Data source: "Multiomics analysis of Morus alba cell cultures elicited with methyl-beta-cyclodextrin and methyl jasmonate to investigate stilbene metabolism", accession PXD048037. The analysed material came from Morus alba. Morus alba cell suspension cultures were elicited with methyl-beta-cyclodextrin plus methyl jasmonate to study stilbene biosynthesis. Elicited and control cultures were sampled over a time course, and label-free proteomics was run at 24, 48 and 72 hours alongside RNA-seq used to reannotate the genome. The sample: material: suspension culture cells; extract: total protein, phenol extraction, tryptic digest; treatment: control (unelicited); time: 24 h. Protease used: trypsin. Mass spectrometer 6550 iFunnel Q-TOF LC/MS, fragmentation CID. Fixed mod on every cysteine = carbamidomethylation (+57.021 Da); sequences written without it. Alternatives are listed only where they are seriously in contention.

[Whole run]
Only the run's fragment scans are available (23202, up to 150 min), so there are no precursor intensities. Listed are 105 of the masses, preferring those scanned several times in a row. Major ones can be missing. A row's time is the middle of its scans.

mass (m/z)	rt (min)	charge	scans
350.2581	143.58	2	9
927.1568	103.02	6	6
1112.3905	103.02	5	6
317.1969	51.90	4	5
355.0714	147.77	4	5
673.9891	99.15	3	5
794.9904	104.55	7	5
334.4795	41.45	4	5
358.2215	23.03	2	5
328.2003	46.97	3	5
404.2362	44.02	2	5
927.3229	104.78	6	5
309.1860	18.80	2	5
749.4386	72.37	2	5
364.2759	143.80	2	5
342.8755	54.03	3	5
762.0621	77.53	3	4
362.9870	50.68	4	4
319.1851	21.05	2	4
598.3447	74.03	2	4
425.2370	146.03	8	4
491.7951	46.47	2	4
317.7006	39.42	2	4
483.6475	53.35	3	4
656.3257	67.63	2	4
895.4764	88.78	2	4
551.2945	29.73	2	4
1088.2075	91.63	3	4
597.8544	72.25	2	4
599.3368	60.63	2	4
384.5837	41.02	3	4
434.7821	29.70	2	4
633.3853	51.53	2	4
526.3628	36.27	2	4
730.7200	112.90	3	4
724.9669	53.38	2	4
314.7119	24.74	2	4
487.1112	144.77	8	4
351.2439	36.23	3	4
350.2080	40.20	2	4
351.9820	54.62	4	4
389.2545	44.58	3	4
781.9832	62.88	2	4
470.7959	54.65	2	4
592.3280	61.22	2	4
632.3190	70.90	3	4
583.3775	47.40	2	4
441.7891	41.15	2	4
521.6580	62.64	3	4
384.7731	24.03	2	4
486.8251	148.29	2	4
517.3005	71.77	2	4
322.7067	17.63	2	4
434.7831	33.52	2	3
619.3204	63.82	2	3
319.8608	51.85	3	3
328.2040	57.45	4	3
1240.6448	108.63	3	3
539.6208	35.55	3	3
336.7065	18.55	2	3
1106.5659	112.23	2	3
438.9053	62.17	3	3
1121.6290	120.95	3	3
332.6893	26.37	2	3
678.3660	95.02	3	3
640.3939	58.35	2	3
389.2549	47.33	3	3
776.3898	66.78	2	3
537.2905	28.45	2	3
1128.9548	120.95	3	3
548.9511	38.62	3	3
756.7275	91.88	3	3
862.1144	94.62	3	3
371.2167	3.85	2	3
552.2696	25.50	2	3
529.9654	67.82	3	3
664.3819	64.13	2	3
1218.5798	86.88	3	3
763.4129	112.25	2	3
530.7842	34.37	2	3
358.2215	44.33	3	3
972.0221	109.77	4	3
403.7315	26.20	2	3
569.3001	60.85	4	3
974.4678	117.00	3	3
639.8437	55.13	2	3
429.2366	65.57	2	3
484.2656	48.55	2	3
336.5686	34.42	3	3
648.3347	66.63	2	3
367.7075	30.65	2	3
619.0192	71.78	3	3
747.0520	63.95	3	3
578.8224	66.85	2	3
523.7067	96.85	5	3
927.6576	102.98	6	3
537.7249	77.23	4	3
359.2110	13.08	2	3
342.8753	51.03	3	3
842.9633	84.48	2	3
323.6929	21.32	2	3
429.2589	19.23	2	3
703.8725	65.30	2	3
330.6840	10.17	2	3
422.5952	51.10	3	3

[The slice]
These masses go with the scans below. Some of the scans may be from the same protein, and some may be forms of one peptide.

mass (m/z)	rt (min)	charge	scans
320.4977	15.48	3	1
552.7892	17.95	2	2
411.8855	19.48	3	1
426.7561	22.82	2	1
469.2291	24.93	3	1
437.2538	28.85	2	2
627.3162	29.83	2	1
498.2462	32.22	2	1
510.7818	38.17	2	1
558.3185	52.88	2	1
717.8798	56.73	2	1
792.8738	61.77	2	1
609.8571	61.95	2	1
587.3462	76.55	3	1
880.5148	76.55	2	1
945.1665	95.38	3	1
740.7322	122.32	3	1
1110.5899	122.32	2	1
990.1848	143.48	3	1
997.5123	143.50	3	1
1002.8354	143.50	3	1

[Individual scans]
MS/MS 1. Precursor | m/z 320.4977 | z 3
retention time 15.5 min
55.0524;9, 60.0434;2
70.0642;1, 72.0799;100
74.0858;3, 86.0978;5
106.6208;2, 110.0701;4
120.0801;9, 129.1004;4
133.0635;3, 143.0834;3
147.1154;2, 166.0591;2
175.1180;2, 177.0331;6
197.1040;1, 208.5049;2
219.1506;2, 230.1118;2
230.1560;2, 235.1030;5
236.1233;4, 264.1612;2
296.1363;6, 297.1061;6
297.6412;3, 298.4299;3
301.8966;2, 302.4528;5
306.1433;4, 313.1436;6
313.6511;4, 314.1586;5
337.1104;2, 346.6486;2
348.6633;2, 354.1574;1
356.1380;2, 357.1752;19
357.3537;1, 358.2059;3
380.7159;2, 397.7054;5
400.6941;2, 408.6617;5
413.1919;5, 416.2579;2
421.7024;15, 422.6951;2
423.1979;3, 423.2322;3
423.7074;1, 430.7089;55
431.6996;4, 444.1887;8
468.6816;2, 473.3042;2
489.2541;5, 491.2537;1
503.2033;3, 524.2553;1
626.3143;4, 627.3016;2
Possible sequences: unassigned

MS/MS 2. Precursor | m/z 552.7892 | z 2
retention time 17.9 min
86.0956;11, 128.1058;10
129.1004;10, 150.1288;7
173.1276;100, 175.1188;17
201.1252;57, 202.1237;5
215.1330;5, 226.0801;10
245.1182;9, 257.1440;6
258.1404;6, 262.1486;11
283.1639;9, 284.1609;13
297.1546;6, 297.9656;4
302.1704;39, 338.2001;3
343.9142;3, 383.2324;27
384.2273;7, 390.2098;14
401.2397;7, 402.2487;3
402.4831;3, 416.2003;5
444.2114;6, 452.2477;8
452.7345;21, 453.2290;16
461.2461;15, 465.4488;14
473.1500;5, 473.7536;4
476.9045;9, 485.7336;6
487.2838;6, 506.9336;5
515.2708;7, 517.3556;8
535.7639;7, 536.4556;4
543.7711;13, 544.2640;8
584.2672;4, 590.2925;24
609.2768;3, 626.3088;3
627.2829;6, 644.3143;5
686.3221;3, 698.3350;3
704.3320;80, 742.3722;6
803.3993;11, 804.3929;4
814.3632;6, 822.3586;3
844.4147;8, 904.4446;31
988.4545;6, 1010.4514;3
Possible sequences:
#1 SITVNEAQSR: 99%
Labelled peaks:
ion	m/z
imm. L/I	86.0956
a2	173.1276
y1	175.1188
b2	201.1252
y2	262.1486
b3-H2O	284.1609
b3	302.1704
b4-H2O	383.2324
y3	390.2098
b4	401.2397
int TVNE	444.2114
y4	461.2461
y5	590.2925
b6-H2O	626.3088
y6-H2O	686.3221
b7-NH3	698.3350
y6	704.3320
y7	803.3993
y8	904.4446

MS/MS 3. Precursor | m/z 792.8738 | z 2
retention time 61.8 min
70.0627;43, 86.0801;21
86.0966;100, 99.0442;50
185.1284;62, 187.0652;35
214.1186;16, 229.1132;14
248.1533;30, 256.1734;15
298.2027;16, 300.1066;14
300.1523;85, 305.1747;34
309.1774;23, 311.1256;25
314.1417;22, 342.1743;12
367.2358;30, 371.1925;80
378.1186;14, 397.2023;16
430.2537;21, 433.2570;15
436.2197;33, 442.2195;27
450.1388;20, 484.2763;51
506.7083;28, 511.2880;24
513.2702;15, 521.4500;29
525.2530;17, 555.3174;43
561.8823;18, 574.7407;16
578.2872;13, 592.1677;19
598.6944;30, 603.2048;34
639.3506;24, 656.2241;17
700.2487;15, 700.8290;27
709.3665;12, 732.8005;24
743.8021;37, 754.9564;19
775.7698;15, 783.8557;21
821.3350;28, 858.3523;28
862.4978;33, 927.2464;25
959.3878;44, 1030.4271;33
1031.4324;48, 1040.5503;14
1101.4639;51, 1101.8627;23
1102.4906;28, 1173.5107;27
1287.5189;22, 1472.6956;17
Possible sequences:
#1 IAIDAAATDFCMGTK: 99%
Labelled peaks:
ion	m/z
imm. L/I	86.0966
b2	185.1284
int AAA	214.1186
int AID	300.1523
y3	305.1747
int AIDA	371.1925
y4	436.2197
b5	484.2763
y9-H2O++	506.7083
b6	555.3174
precursor-H2O++	783.8557
y7	858.3523
y8	959.3878
y9	1030.4271
y10	1101.4639
y12	1287.5189

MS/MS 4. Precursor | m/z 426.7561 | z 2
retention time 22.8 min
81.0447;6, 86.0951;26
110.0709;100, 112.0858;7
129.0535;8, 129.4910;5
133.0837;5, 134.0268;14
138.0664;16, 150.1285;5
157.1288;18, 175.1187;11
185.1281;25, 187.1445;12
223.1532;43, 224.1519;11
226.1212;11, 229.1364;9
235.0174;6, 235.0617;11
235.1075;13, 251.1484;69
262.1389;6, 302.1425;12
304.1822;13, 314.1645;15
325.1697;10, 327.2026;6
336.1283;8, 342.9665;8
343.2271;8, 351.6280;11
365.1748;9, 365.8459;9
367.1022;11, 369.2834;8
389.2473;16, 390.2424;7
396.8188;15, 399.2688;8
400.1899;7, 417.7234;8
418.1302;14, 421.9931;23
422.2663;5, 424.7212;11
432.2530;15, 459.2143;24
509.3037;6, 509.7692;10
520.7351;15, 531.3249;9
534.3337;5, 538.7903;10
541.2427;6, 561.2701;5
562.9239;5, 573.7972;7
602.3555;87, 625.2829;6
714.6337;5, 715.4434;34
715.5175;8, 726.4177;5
Possible sequences:
#1 HIAVLSGR: 99%
Labelled peaks:
ion	m/z
imm. L/I	86.0951
imm. H	110.0709
imm. R-NH3	112.0858
y1	175.1187
int IA	185.1281
a2	223.1532
b2	251.1484
y3-NH3	302.1425
b3-H2O	304.1822
y4	432.2530
y5	531.3249
b5	534.3337
y6	602.3555
y7	715.4434

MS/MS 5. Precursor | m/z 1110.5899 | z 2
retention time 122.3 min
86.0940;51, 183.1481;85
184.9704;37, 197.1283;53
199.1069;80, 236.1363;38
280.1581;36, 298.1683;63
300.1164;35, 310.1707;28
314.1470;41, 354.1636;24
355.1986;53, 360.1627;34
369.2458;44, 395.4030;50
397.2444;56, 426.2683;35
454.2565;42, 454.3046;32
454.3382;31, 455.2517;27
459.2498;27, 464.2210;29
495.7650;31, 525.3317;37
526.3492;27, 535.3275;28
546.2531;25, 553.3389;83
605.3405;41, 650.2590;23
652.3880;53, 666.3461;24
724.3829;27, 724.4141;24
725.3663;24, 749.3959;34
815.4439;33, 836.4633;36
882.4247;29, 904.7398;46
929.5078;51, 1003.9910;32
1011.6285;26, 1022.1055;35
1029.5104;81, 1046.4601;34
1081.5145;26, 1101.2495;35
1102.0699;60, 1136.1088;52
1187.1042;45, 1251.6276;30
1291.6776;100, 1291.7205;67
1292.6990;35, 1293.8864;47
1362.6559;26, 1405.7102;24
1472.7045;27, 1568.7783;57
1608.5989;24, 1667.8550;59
Possible sequences:
#1 VPTVGVVYNPIIDELFSAMR: 90%
Labelled peaks:
ion	m/z
imm. L/I	86.0940
b2	197.1283
int PTVG	355.1986
b4	397.2444
y4	464.2210
b6-H2O	535.3275
b6	553.3389
y6	724.3829
b9	929.5078
y9	1081.5145
precursor-NH3++	1102.0699
y11	1291.6776
y12	1405.7102
y13	1568.7783
y14	1667.8550

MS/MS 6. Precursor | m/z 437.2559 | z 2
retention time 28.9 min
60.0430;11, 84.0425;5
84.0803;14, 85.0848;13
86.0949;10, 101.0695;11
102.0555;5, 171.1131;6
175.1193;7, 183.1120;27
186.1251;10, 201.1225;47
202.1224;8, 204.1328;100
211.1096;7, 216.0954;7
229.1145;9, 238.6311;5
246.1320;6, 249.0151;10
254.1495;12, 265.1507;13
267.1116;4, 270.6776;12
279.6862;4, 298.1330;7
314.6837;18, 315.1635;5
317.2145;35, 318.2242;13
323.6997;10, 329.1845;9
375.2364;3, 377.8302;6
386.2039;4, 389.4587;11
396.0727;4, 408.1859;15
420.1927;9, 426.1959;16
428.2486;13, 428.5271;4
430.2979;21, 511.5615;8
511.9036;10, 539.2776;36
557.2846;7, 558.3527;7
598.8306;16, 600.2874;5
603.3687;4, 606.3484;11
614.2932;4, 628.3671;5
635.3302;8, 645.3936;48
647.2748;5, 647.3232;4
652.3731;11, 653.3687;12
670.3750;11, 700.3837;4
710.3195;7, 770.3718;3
Possible sequences:
#1 EVSQLIGK: 98%
Labelled peaks:
ion	m/z
imm. S	60.0430
imm. E-H2O	84.0425
imm. K-NH3	84.0803
imm. L/I	86.0949
imm. Q	101.0695
a1	102.0555
a2	201.1225
y2	204.1328
b2-H2O	211.1096
int SQ	216.0954
b2	229.1145
y5++	279.6862
b3-H2O	298.1330
y6-NH3++	314.6837
int VSQ	315.1635
y3	317.2145
b4-H2O	426.1959
precursor-H2O++	428.2486
y4	430.2979
b5-H2O	539.2776
b5	557.2846
y5	558.3527
y6-NH3	628.3671
y6	645.3936
b6-H2O	652.3731
b6	670.3750

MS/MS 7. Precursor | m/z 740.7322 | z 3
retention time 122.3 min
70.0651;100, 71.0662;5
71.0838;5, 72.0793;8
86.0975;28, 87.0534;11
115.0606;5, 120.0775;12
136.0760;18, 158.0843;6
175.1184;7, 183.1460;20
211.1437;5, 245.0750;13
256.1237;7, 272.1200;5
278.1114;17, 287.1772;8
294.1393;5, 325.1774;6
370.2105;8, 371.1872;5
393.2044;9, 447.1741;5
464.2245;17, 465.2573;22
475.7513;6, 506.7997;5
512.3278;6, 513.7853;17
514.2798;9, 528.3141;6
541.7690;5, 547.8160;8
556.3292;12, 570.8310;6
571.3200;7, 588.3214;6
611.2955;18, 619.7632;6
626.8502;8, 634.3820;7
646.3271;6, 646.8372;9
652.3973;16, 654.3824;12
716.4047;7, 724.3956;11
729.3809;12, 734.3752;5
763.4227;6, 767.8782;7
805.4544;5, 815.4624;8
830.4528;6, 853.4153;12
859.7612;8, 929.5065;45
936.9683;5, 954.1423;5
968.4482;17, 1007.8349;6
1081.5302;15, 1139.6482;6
The same neutral mass as scan 5, at another charge and at about the same time. The peaks in common include that scan's b9, y4 and y9.
Possible sequences:
#1 VPTVGVVYNPIIDELFSAMR: 90%
Labelled peaks:
ion	m/z
imm. P	70.0651
imm. V	72.0793
imm. L/I	86.0975
imm. Y	136.0760
y1	175.1184
int PI	211.1437
int DE	245.0750
int YN	278.1114
y4	464.2245
y5	611.2955
b7-H2O	634.3820
b7	652.3973
b8	815.4624
y7	853.4153
b9	929.5065
y8	968.4482
y9	1081.5302
b11	1139.6482

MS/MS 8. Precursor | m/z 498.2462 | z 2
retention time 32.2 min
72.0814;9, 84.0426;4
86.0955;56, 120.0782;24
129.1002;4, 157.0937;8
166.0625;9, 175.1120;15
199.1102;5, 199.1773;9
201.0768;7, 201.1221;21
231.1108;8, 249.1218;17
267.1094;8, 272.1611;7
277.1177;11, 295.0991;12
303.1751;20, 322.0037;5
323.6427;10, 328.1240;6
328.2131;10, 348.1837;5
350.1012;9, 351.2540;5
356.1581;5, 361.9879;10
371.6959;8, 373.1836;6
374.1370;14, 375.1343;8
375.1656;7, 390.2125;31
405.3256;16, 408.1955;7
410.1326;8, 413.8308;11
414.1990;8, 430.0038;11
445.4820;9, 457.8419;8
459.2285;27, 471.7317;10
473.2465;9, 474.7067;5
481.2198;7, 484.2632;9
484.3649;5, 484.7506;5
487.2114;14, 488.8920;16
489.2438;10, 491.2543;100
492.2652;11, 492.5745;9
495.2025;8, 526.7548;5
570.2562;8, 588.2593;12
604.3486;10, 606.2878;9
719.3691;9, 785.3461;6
Possible sequences:
#1 EFDITSQR: 99%
Labelled peaks:
ion	m/z
imm. L/I	86.0955
imm. F	120.0782
a2	249.1218
b2	277.1177
y2	303.1751
y3-NH3	373.1836
b3-H2O	374.1370
y3	390.2125
y4-H2O	473.2465
b4-H2O	487.2114
precursor-H2O++	489.2438
y4	491.2543
b5-H2O	588.2593
y5	604.3486
b5	606.2878
y6	719.3691

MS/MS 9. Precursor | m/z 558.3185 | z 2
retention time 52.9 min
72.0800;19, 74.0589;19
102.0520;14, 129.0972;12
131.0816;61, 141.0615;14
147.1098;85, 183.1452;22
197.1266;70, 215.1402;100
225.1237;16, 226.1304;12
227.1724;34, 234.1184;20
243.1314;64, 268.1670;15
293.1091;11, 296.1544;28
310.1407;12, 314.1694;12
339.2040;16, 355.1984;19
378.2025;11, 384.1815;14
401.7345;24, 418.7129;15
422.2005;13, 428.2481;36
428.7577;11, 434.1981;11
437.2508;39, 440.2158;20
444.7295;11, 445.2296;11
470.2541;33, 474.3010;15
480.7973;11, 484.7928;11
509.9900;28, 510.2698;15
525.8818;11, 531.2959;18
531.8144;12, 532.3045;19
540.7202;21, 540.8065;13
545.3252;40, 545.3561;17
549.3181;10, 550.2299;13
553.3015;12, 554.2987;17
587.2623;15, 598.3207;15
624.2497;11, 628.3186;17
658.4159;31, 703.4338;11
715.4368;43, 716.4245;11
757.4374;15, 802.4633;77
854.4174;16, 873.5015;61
Possible sequences:
#1 ELASGLAEVVK: 99%
Labelled peaks:
ion	m/z
imm. V	72.0800
a2	215.1402
b2-H2O	225.1237
b2	243.1314
b3	314.1694
y8++	401.7345
y9-H2O++	428.2481
y9++	437.2508
b5-H2O	440.2158
y4	474.3010
y10-H2O++	484.7928
y5	545.3252
precursor-H2O++	549.3181
b6-H2O	553.3015
y6	658.4159
y7	715.4368
y8	802.4633
y9	873.5015

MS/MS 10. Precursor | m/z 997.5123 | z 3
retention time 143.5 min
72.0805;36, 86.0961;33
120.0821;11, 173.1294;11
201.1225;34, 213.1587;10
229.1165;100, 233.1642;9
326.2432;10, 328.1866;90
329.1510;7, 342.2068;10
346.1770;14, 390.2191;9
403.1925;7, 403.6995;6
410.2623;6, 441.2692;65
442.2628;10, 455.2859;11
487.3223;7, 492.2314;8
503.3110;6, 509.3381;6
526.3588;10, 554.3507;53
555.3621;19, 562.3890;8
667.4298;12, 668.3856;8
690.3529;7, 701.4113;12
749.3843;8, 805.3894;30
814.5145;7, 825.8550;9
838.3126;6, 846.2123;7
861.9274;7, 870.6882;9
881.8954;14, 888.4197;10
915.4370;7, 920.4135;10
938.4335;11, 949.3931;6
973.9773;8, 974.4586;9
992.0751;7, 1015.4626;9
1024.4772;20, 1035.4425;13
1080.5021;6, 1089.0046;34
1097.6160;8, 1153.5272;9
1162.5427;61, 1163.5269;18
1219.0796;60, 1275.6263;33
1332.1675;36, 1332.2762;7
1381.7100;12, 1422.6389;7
Possible sequences:
#1 DLVLLLFETALLTSGFSLDDPNTFGNR with a sodium ion in place of a proton (+21.982 Da) (unlocalised): 90%
Labelled peaks:
ion	m/z
imm. V	72.0805
imm. L/I	86.0961
imm. F	120.0821
a2	201.1225
int LV	213.1587
b2	229.1165
int LVL	326.2432
b3	328.1866
y3-NH3	329.1510
y3	346.1770
y7++	403.1925
b4	441.2692
int LLLF	487.3223
a5	526.3588
b5	554.3507
b6	667.4298
y7	805.3894
b7	814.5145
y16++	881.8954
y8	920.4135
y17++	938.4335
y18++	973.9773
y19-H2O++	1015.4626
y19++	1024.4772
y20-NH3++	1080.5021
y20++	1089.0046
b10-H2O	1097.6160
y21-H2O++	1153.5272
y21++	1162.5427
y22++	1219.0796
y23++	1275.6263
y24++	1332.1675
y25++	1381.7100

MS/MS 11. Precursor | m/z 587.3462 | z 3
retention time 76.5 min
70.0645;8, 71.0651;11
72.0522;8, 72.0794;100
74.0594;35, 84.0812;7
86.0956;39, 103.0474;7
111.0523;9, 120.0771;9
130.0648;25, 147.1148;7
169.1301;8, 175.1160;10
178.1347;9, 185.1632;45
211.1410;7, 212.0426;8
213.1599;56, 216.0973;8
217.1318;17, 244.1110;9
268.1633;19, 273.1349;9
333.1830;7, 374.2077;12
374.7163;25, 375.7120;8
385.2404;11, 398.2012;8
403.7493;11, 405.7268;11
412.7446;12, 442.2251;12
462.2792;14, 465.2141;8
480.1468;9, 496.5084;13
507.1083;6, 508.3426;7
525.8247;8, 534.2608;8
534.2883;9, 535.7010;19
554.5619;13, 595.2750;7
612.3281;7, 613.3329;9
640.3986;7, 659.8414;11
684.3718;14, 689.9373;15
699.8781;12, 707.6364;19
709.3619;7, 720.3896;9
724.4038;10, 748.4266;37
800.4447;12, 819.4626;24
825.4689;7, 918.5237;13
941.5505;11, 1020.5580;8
Possible sequences:
#1 VLIVTNTTVAPLYLDK: 90%
Labelled peaks:
ion	m/z
imm. P	70.0645
imm. V	72.0794
y1++	74.0594
imm. K-NH3	84.0812
imm. L/I	86.0956
y1	147.1148
a2	185.1632
b2	213.1599
int TN	216.0973
int VAP	268.1633
int PLY	374.2077
y6++	374.7163
b5-H2O	508.3426
b6	640.3986
y12-NH3++	659.8414
y6	748.4266
y7	819.4626
b8-NH3	825.4689
y8	918.5237
b9	941.5505

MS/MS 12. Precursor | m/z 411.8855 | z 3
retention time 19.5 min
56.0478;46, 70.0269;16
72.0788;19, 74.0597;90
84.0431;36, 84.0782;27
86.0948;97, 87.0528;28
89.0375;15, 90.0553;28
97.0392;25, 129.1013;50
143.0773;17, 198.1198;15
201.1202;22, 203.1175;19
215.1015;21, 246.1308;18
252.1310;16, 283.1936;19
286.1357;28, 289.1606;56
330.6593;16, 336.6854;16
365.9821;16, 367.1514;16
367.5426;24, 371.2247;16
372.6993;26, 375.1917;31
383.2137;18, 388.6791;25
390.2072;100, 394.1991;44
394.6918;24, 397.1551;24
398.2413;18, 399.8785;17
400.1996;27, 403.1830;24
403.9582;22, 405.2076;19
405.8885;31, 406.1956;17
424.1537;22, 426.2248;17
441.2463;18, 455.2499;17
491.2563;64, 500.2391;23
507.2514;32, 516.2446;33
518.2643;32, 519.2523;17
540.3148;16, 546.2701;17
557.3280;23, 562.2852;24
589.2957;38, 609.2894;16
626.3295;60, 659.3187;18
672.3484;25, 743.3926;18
Possible sequences:
#1 DKLTVDATTNR: 95%
Labelled peaks:
ion	m/z
imm. V	72.0788
imm. T	74.0597
imm. L/I	86.0948
y4++	246.1308
y2	289.1606
b6++	336.6854
y3	390.2072
y4	491.2563
b5	557.3280
y5	562.2852
y6-H2O	659.3187
b6	672.3484
b7	743.3926

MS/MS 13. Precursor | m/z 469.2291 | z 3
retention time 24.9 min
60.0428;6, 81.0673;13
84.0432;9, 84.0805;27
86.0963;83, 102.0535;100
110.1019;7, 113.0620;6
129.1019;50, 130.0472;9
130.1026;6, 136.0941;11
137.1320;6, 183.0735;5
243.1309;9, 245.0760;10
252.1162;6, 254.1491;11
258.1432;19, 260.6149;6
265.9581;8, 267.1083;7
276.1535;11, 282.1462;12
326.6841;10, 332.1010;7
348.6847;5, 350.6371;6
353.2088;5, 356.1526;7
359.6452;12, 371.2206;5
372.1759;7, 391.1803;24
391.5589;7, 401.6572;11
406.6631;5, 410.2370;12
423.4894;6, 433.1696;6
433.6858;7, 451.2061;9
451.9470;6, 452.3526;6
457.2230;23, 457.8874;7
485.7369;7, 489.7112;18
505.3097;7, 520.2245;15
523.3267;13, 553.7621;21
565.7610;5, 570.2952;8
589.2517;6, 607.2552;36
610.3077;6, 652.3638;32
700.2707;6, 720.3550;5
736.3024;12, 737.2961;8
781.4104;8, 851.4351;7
Possible sequences:
#1 EGLKLEESEDEK: 99%
Labelled peaks:
ion	m/z
imm. S	60.0428
imm. E-H2O	84.0432
imm. K-NH3	84.0805
imm. L/I	86.0963
a1	102.0535
y1-H2O	129.1019
int LE	243.1309
int ED	245.0760
y2-H2O	258.1432
y4++	260.6149
y2	276.1535
b3-H2O	282.1462
b6-H2O++	326.6841
y6-H2O++	359.6452
int LEE	372.1759
y3	391.1803
b4-H2O	410.2370
y7++	433.1696
y8++	489.7112
y4	520.2245
b5-H2O	523.3267
y9++	553.7621
b10++	565.7610
y5-H2O	589.2517
y5	607.2552
y10++	610.3077
b6-H2O	652.3638
y6	736.3024
b7-H2O	781.4104

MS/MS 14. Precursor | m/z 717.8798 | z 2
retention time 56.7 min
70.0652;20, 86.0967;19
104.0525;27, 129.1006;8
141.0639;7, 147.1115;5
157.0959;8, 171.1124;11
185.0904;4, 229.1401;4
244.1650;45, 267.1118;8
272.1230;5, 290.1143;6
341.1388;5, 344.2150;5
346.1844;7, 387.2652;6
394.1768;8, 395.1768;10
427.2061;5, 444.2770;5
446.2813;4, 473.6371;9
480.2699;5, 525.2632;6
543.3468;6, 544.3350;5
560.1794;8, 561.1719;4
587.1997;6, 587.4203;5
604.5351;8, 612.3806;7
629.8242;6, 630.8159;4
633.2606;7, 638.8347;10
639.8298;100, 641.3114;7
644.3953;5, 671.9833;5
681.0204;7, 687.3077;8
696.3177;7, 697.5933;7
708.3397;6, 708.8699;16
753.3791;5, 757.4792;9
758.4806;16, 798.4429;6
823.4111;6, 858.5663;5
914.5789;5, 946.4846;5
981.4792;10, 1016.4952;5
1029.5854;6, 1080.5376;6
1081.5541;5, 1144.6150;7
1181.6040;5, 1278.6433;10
Possible sequences:
#1 GVPTVEVDLYTNK: 99%
Labelled peaks:
ion	m/z
imm. P	70.0652
imm. L/I	86.0967
a2	129.1006
y1	147.1115
b2	157.0959
y4	525.2632
y11-H2O++	630.8159
y11++	639.8298
int PTVEVD	641.3114
precursor-H2O++	708.8699
y6	753.3791
y8	981.4792
y9	1080.5376
y10	1181.6040
y11	1278.6433
Probably mixed in: ASMDNGVLTVTVPK/2 at m/z 716.38, with y2 244.1650, b3 290.1143, y4 444.2770, y5 543.3468, y6 644.3953, y7 757.4792

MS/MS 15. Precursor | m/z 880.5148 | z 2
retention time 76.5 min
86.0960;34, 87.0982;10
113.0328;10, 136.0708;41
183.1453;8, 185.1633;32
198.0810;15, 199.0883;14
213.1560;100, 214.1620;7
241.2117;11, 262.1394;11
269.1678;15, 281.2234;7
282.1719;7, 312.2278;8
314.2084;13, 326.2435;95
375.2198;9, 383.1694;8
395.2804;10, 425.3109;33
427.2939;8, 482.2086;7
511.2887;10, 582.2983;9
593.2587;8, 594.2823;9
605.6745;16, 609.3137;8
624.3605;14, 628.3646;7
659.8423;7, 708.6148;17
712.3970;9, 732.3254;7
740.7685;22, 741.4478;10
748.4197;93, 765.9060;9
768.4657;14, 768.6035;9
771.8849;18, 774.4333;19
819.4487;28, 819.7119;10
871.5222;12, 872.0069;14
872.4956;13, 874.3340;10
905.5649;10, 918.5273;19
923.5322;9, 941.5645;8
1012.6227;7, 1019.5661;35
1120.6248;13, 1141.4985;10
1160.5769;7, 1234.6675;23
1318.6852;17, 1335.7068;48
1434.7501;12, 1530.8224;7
The same neutral mass as scan 11, at another charge and at about the same time. Recurring here: scan 11's b2, b9, y6, y7 and y8.
Possible sequences:
#1 VLIVTNTTVAPLYLDK: 99%
Labelled peaks:
ion	m/z
imm. L/I	86.0960
a2	185.1633
b2	213.1560
b2 isotope	214.1620
y2	262.1394
int IVT	314.2084
b3	326.2435
y3	375.2198
b4	425.3109
y11-NH3++	609.3137
y12-NH3++	659.8423
b7	741.4478
y6	748.4197
y14++	774.4333
y7	819.4487
precursor-NH3++	872.0069
y8	918.5273
b9	941.5645
y9	1019.5661
y10	1120.6248
y11	1234.6675
y12-NH3	1318.6852
y12	1335.7068
y14-NH3	1530.8224

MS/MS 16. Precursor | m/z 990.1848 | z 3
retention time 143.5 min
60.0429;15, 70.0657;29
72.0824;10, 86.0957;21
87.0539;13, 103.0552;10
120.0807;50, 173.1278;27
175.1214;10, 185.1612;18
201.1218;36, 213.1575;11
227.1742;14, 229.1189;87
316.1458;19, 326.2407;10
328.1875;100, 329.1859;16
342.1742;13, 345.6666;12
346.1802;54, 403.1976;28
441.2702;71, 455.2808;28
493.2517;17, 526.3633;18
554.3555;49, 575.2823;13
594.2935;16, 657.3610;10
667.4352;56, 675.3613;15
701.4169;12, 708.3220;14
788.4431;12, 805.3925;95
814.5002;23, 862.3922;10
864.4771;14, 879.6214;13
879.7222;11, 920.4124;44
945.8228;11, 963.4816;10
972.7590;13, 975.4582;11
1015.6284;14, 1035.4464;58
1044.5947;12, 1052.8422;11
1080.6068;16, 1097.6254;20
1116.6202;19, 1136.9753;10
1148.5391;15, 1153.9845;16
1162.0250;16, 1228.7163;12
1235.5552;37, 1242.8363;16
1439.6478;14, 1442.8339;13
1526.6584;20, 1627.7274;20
Compared with scan 10, the neutral mass is about 21.98 Da lighter. Shared peaks include scan 10's b4, b5, b6, b7, y3, y7, y7++ and y8.
Possible sequences:
#1 DLVLLLFETALLTSGFSLDDPNTFGNR: 99%
Labelled peaks:
ion	m/z
imm. S	60.0429
imm. P	70.0657
imm. V	72.0824
imm. L/I	86.0957
imm. N	87.0539
imm. F	120.0807
y1	175.1214
a2	201.1218
int LV	213.1575
int LL	227.1742
b2	229.1189
int LVL	326.2407
b3	328.1875
y6-H2O++	345.6666
y3	346.1802
y7++	403.1976
b4	441.2702
y4	493.2517
b5	554.3555
y5	594.2935
b6	667.4352
y7	805.3925
b7	814.5002
y16-NH3++	862.3922
y8	920.4124
y9	1035.4464
b9	1044.5947
b10-H2O	1097.6254
y10	1148.5391
b11	1228.7163
y11	1235.5552
y13	1439.6478
b13	1442.8339
y14	1526.6584
y15	1627.7274

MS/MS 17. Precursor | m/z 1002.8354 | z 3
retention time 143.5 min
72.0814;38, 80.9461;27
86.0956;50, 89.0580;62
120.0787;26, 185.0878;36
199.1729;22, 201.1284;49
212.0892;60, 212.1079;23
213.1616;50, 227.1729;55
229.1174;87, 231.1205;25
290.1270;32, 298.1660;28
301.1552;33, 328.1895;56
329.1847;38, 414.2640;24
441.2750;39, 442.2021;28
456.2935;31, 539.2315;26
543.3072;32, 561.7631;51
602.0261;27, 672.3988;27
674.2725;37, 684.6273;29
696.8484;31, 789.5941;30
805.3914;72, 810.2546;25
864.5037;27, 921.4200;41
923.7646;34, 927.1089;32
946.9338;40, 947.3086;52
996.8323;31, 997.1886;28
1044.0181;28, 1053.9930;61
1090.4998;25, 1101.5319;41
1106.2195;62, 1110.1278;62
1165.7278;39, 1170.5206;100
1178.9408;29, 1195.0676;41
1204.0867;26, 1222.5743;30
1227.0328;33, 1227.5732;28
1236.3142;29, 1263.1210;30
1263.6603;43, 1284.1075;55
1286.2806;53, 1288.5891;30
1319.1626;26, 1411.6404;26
Possible sequences:
#1 DLVLLLFETALLTSGFSLDDPNTFGNR + a calcium ion in place of two protons (+37.947 Da) (site open): 40%
#2 something else: 60%
Labelled peaks:
ion	m/z
imm. V	72.0814
imm. L/I	86.0956
imm. F	120.0787
b2	229.1174
b3	328.1895
y7	805.3914
precursor-H2O+++	996.8323
y21++	1170.5206

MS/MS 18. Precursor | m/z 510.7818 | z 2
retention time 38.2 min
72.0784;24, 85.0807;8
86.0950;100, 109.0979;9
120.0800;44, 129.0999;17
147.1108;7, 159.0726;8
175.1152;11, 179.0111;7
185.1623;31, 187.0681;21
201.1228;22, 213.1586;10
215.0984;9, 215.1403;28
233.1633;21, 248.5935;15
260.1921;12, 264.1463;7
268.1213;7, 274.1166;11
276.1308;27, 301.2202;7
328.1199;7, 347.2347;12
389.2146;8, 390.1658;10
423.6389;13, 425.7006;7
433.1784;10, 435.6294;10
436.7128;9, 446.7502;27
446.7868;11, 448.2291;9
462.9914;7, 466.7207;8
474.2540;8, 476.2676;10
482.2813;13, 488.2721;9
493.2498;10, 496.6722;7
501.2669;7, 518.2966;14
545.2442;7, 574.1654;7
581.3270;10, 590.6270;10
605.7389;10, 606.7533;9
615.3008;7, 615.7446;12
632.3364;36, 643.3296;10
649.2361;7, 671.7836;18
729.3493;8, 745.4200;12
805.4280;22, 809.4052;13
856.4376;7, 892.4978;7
Possible sequences:
#1 GAFLNGNSIK: 90%
Labelled peaks:
ion	m/z
imm. L/I	86.0950
imm. F	120.0800
y1	147.1108
y2	260.1921
b3	276.1308
y3	347.2347
b4	389.2146
y8++	446.7502
y5-NH3	501.2669
y5	518.2966
y6-NH3	615.3008
y6	632.3364
y7	745.4200
b9-H2O	856.4376
y8	892.4978

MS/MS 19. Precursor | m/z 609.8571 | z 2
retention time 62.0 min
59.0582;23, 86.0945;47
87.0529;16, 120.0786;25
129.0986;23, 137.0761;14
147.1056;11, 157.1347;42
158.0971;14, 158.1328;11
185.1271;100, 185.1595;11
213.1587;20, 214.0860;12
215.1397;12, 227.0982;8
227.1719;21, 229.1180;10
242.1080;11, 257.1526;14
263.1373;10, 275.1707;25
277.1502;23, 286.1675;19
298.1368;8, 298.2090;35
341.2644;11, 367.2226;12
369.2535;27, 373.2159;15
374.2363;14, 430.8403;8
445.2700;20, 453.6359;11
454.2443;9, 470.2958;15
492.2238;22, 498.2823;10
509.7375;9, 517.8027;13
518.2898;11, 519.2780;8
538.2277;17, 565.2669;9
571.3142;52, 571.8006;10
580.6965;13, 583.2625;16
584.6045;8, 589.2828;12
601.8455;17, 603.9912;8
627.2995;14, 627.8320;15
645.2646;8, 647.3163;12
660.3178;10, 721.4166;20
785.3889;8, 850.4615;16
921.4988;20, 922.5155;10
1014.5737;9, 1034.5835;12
Possible sequences:
#1 ALLAEYIAVQK: 99%
Labelled peaks:
ion	m/z
imm. L/I	86.0945
a2	157.1347
b2	185.1271
y2	275.1707
b3	298.2090
b4	369.2535
y3	374.2363
y4	445.2700
a5	470.2958
b5	498.2823
y9++	517.8027
y6	721.4166
y7	850.4615
y8	921.4988
y9	1034.5835

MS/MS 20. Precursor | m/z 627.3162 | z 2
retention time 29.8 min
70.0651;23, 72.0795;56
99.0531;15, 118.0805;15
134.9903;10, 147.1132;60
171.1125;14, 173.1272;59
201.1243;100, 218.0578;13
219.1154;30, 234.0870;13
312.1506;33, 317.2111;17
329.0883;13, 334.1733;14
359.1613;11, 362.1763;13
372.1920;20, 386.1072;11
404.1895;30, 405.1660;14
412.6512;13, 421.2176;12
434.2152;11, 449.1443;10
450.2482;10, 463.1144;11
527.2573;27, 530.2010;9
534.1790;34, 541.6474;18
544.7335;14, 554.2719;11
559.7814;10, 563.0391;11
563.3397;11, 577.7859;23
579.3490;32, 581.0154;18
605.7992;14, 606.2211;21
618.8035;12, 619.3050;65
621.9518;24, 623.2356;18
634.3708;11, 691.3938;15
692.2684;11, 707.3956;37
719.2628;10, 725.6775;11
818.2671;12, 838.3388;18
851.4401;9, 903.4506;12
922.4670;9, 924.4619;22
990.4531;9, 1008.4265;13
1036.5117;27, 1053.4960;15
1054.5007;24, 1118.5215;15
Possible sequences:
#1 VTEGCGAYVAVK: 99%
Labelled peaks:
ion	m/z
imm. V	72.0795
y1	147.1132
int VA	171.1125
a2	173.1272
b2	201.1243
int GC	218.0578
b3-H2O	312.1506
int AYV	334.1733
y8++	434.2152
y10++	527.2573
y11++	577.7859
y5	579.3490
precursor-NH3++	618.8035
y7	707.3956
b8	838.3388
y9	924.4619
b10-H2O	990.4531
b10	1008.4265
y10	1053.4960

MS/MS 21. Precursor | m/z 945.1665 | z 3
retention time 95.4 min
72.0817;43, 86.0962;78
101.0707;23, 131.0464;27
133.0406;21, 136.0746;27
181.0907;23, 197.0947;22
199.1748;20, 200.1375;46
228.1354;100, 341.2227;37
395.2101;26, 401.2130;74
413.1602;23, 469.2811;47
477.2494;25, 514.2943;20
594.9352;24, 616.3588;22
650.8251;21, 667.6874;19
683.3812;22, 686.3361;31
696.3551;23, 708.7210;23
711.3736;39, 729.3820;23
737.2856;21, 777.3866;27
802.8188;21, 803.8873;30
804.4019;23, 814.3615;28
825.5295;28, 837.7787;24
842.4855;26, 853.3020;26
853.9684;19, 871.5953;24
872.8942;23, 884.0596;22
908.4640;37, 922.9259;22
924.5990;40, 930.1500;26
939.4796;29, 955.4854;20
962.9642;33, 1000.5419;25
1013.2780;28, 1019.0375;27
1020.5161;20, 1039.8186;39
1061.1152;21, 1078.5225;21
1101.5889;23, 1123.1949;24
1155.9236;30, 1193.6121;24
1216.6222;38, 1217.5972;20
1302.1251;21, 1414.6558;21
Possible sequences: no peptide assigned

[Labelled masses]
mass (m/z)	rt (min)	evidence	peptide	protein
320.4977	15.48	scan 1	unknown	-
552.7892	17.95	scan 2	SITVNEAQSR	Glycine-rich RNA-binding protein 7 (W9QGZ6)
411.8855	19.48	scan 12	DKLTVDATTNR	Inositol-1-monophosphatase (W9RJH3)
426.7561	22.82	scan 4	HIAVLSGR	phosphopyruvate hydratase (W9SDX6)
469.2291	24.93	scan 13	EGLKLEESEDEK	Heat shock cognate protein 80 (W9RXY8)
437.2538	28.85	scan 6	EVSQLIGK	Cysteine synthase (W9QLN4)
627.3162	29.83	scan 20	VTEGCGAYVAVK	Cysteine synthase (W9QLN4)
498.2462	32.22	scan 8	EFDITSQR	Inositol-1-monophosphatase (W9RJH3)
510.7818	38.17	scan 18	GAFLNGNSIK	Inositol-1-monophosphatase (W9RJH3)
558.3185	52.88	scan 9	ELASGLAEVVK	3-dehydroquinate synthase, chloroplastic (W9SKI7)
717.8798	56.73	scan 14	GVPTVEVDLYTNK	phosphopyruvate hydratase (W9SDX6)
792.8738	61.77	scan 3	IAIDAAATDFCMGTK	phosphopyruvate hydratase (W9SDX6)
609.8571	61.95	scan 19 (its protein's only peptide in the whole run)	ALLAEYIAVQK	Acyl-coenzyme A oxidase (W9RG01) (rests on one peptide)
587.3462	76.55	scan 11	VLIVTNTTVAPLYLDK	3-dehydroquinate synthase, chloroplastic (W9SKI7)
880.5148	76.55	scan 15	VLIVTNTTVAPLYLDK	3-dehydroquinate synthase, chloroplastic (W9SKI7)
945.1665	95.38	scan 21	unknown	-
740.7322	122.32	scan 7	VPTVGVVYNPIIDELFSAMR	Inositol-1-monophosphatase (W9RJH3)
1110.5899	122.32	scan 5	VPTVGVVYNPIIDELFSAMR	Inositol-1-monophosphatase (W9RJH3)
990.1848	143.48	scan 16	DLVLLLFETALLTSGFSLDDPNTFGNR	Heat shock cognate protein 80 (W9RXY8)
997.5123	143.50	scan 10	DLVLLLFETALLTSGFSLDDPNTFGNR with a sodium ion in place of a proton (+21.982 Da) (unlocalised)	Heat shock cognate protein 80 (W9RXY8)
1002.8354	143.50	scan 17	DLVLLLFETALLTSGFSLDDPNTFGNR, carrying a calcium ion in place of two protons (+37.947 Da) at an undetermined site (only a guess)	Heat shock cognate protein 80 (W9RXY8), if the peptide is right

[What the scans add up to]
- Scans 3, 4 and 14: 3 peptides of phosphopyruvate hydratase (L484_022084, W9SDX6, Morus notabilis). These scans cover residues 60-72, 175-182 and 289-303 of its 478 residues.
- Scans 5, 7, 8, 12 and 18: 4 peptides of Inositol-1-monophosphatase (L484_004271, W9RJH3, Morus notabilis). These scans cover residues 206-225, 228-237, 270-280 and 344-351 of its 371 residues.
- Scans 6 and 20: 2 peptides of Cysteine synthase (L484_012393, W9QLN4, Morus notabilis). These scans cover residues 59-66 and 75-86 of its 372 residues.
- Scans 9, 11 and 15: 2 peptides of 3-dehydroquinate synthase, chloroplastic (L484_026650, W9SKI7, Morus notabilis). These scans cover residues 194-209 and 336-346 of its 522 residues.
- Scans 10, 13 and 16: 2 peptides of Heat shock cognate protein 80 (L484_020213, W9RXY8, Morus notabilis). These scans cover residues 518-529 and 632-658 of its 732 residues. Scan 17 may belong here too.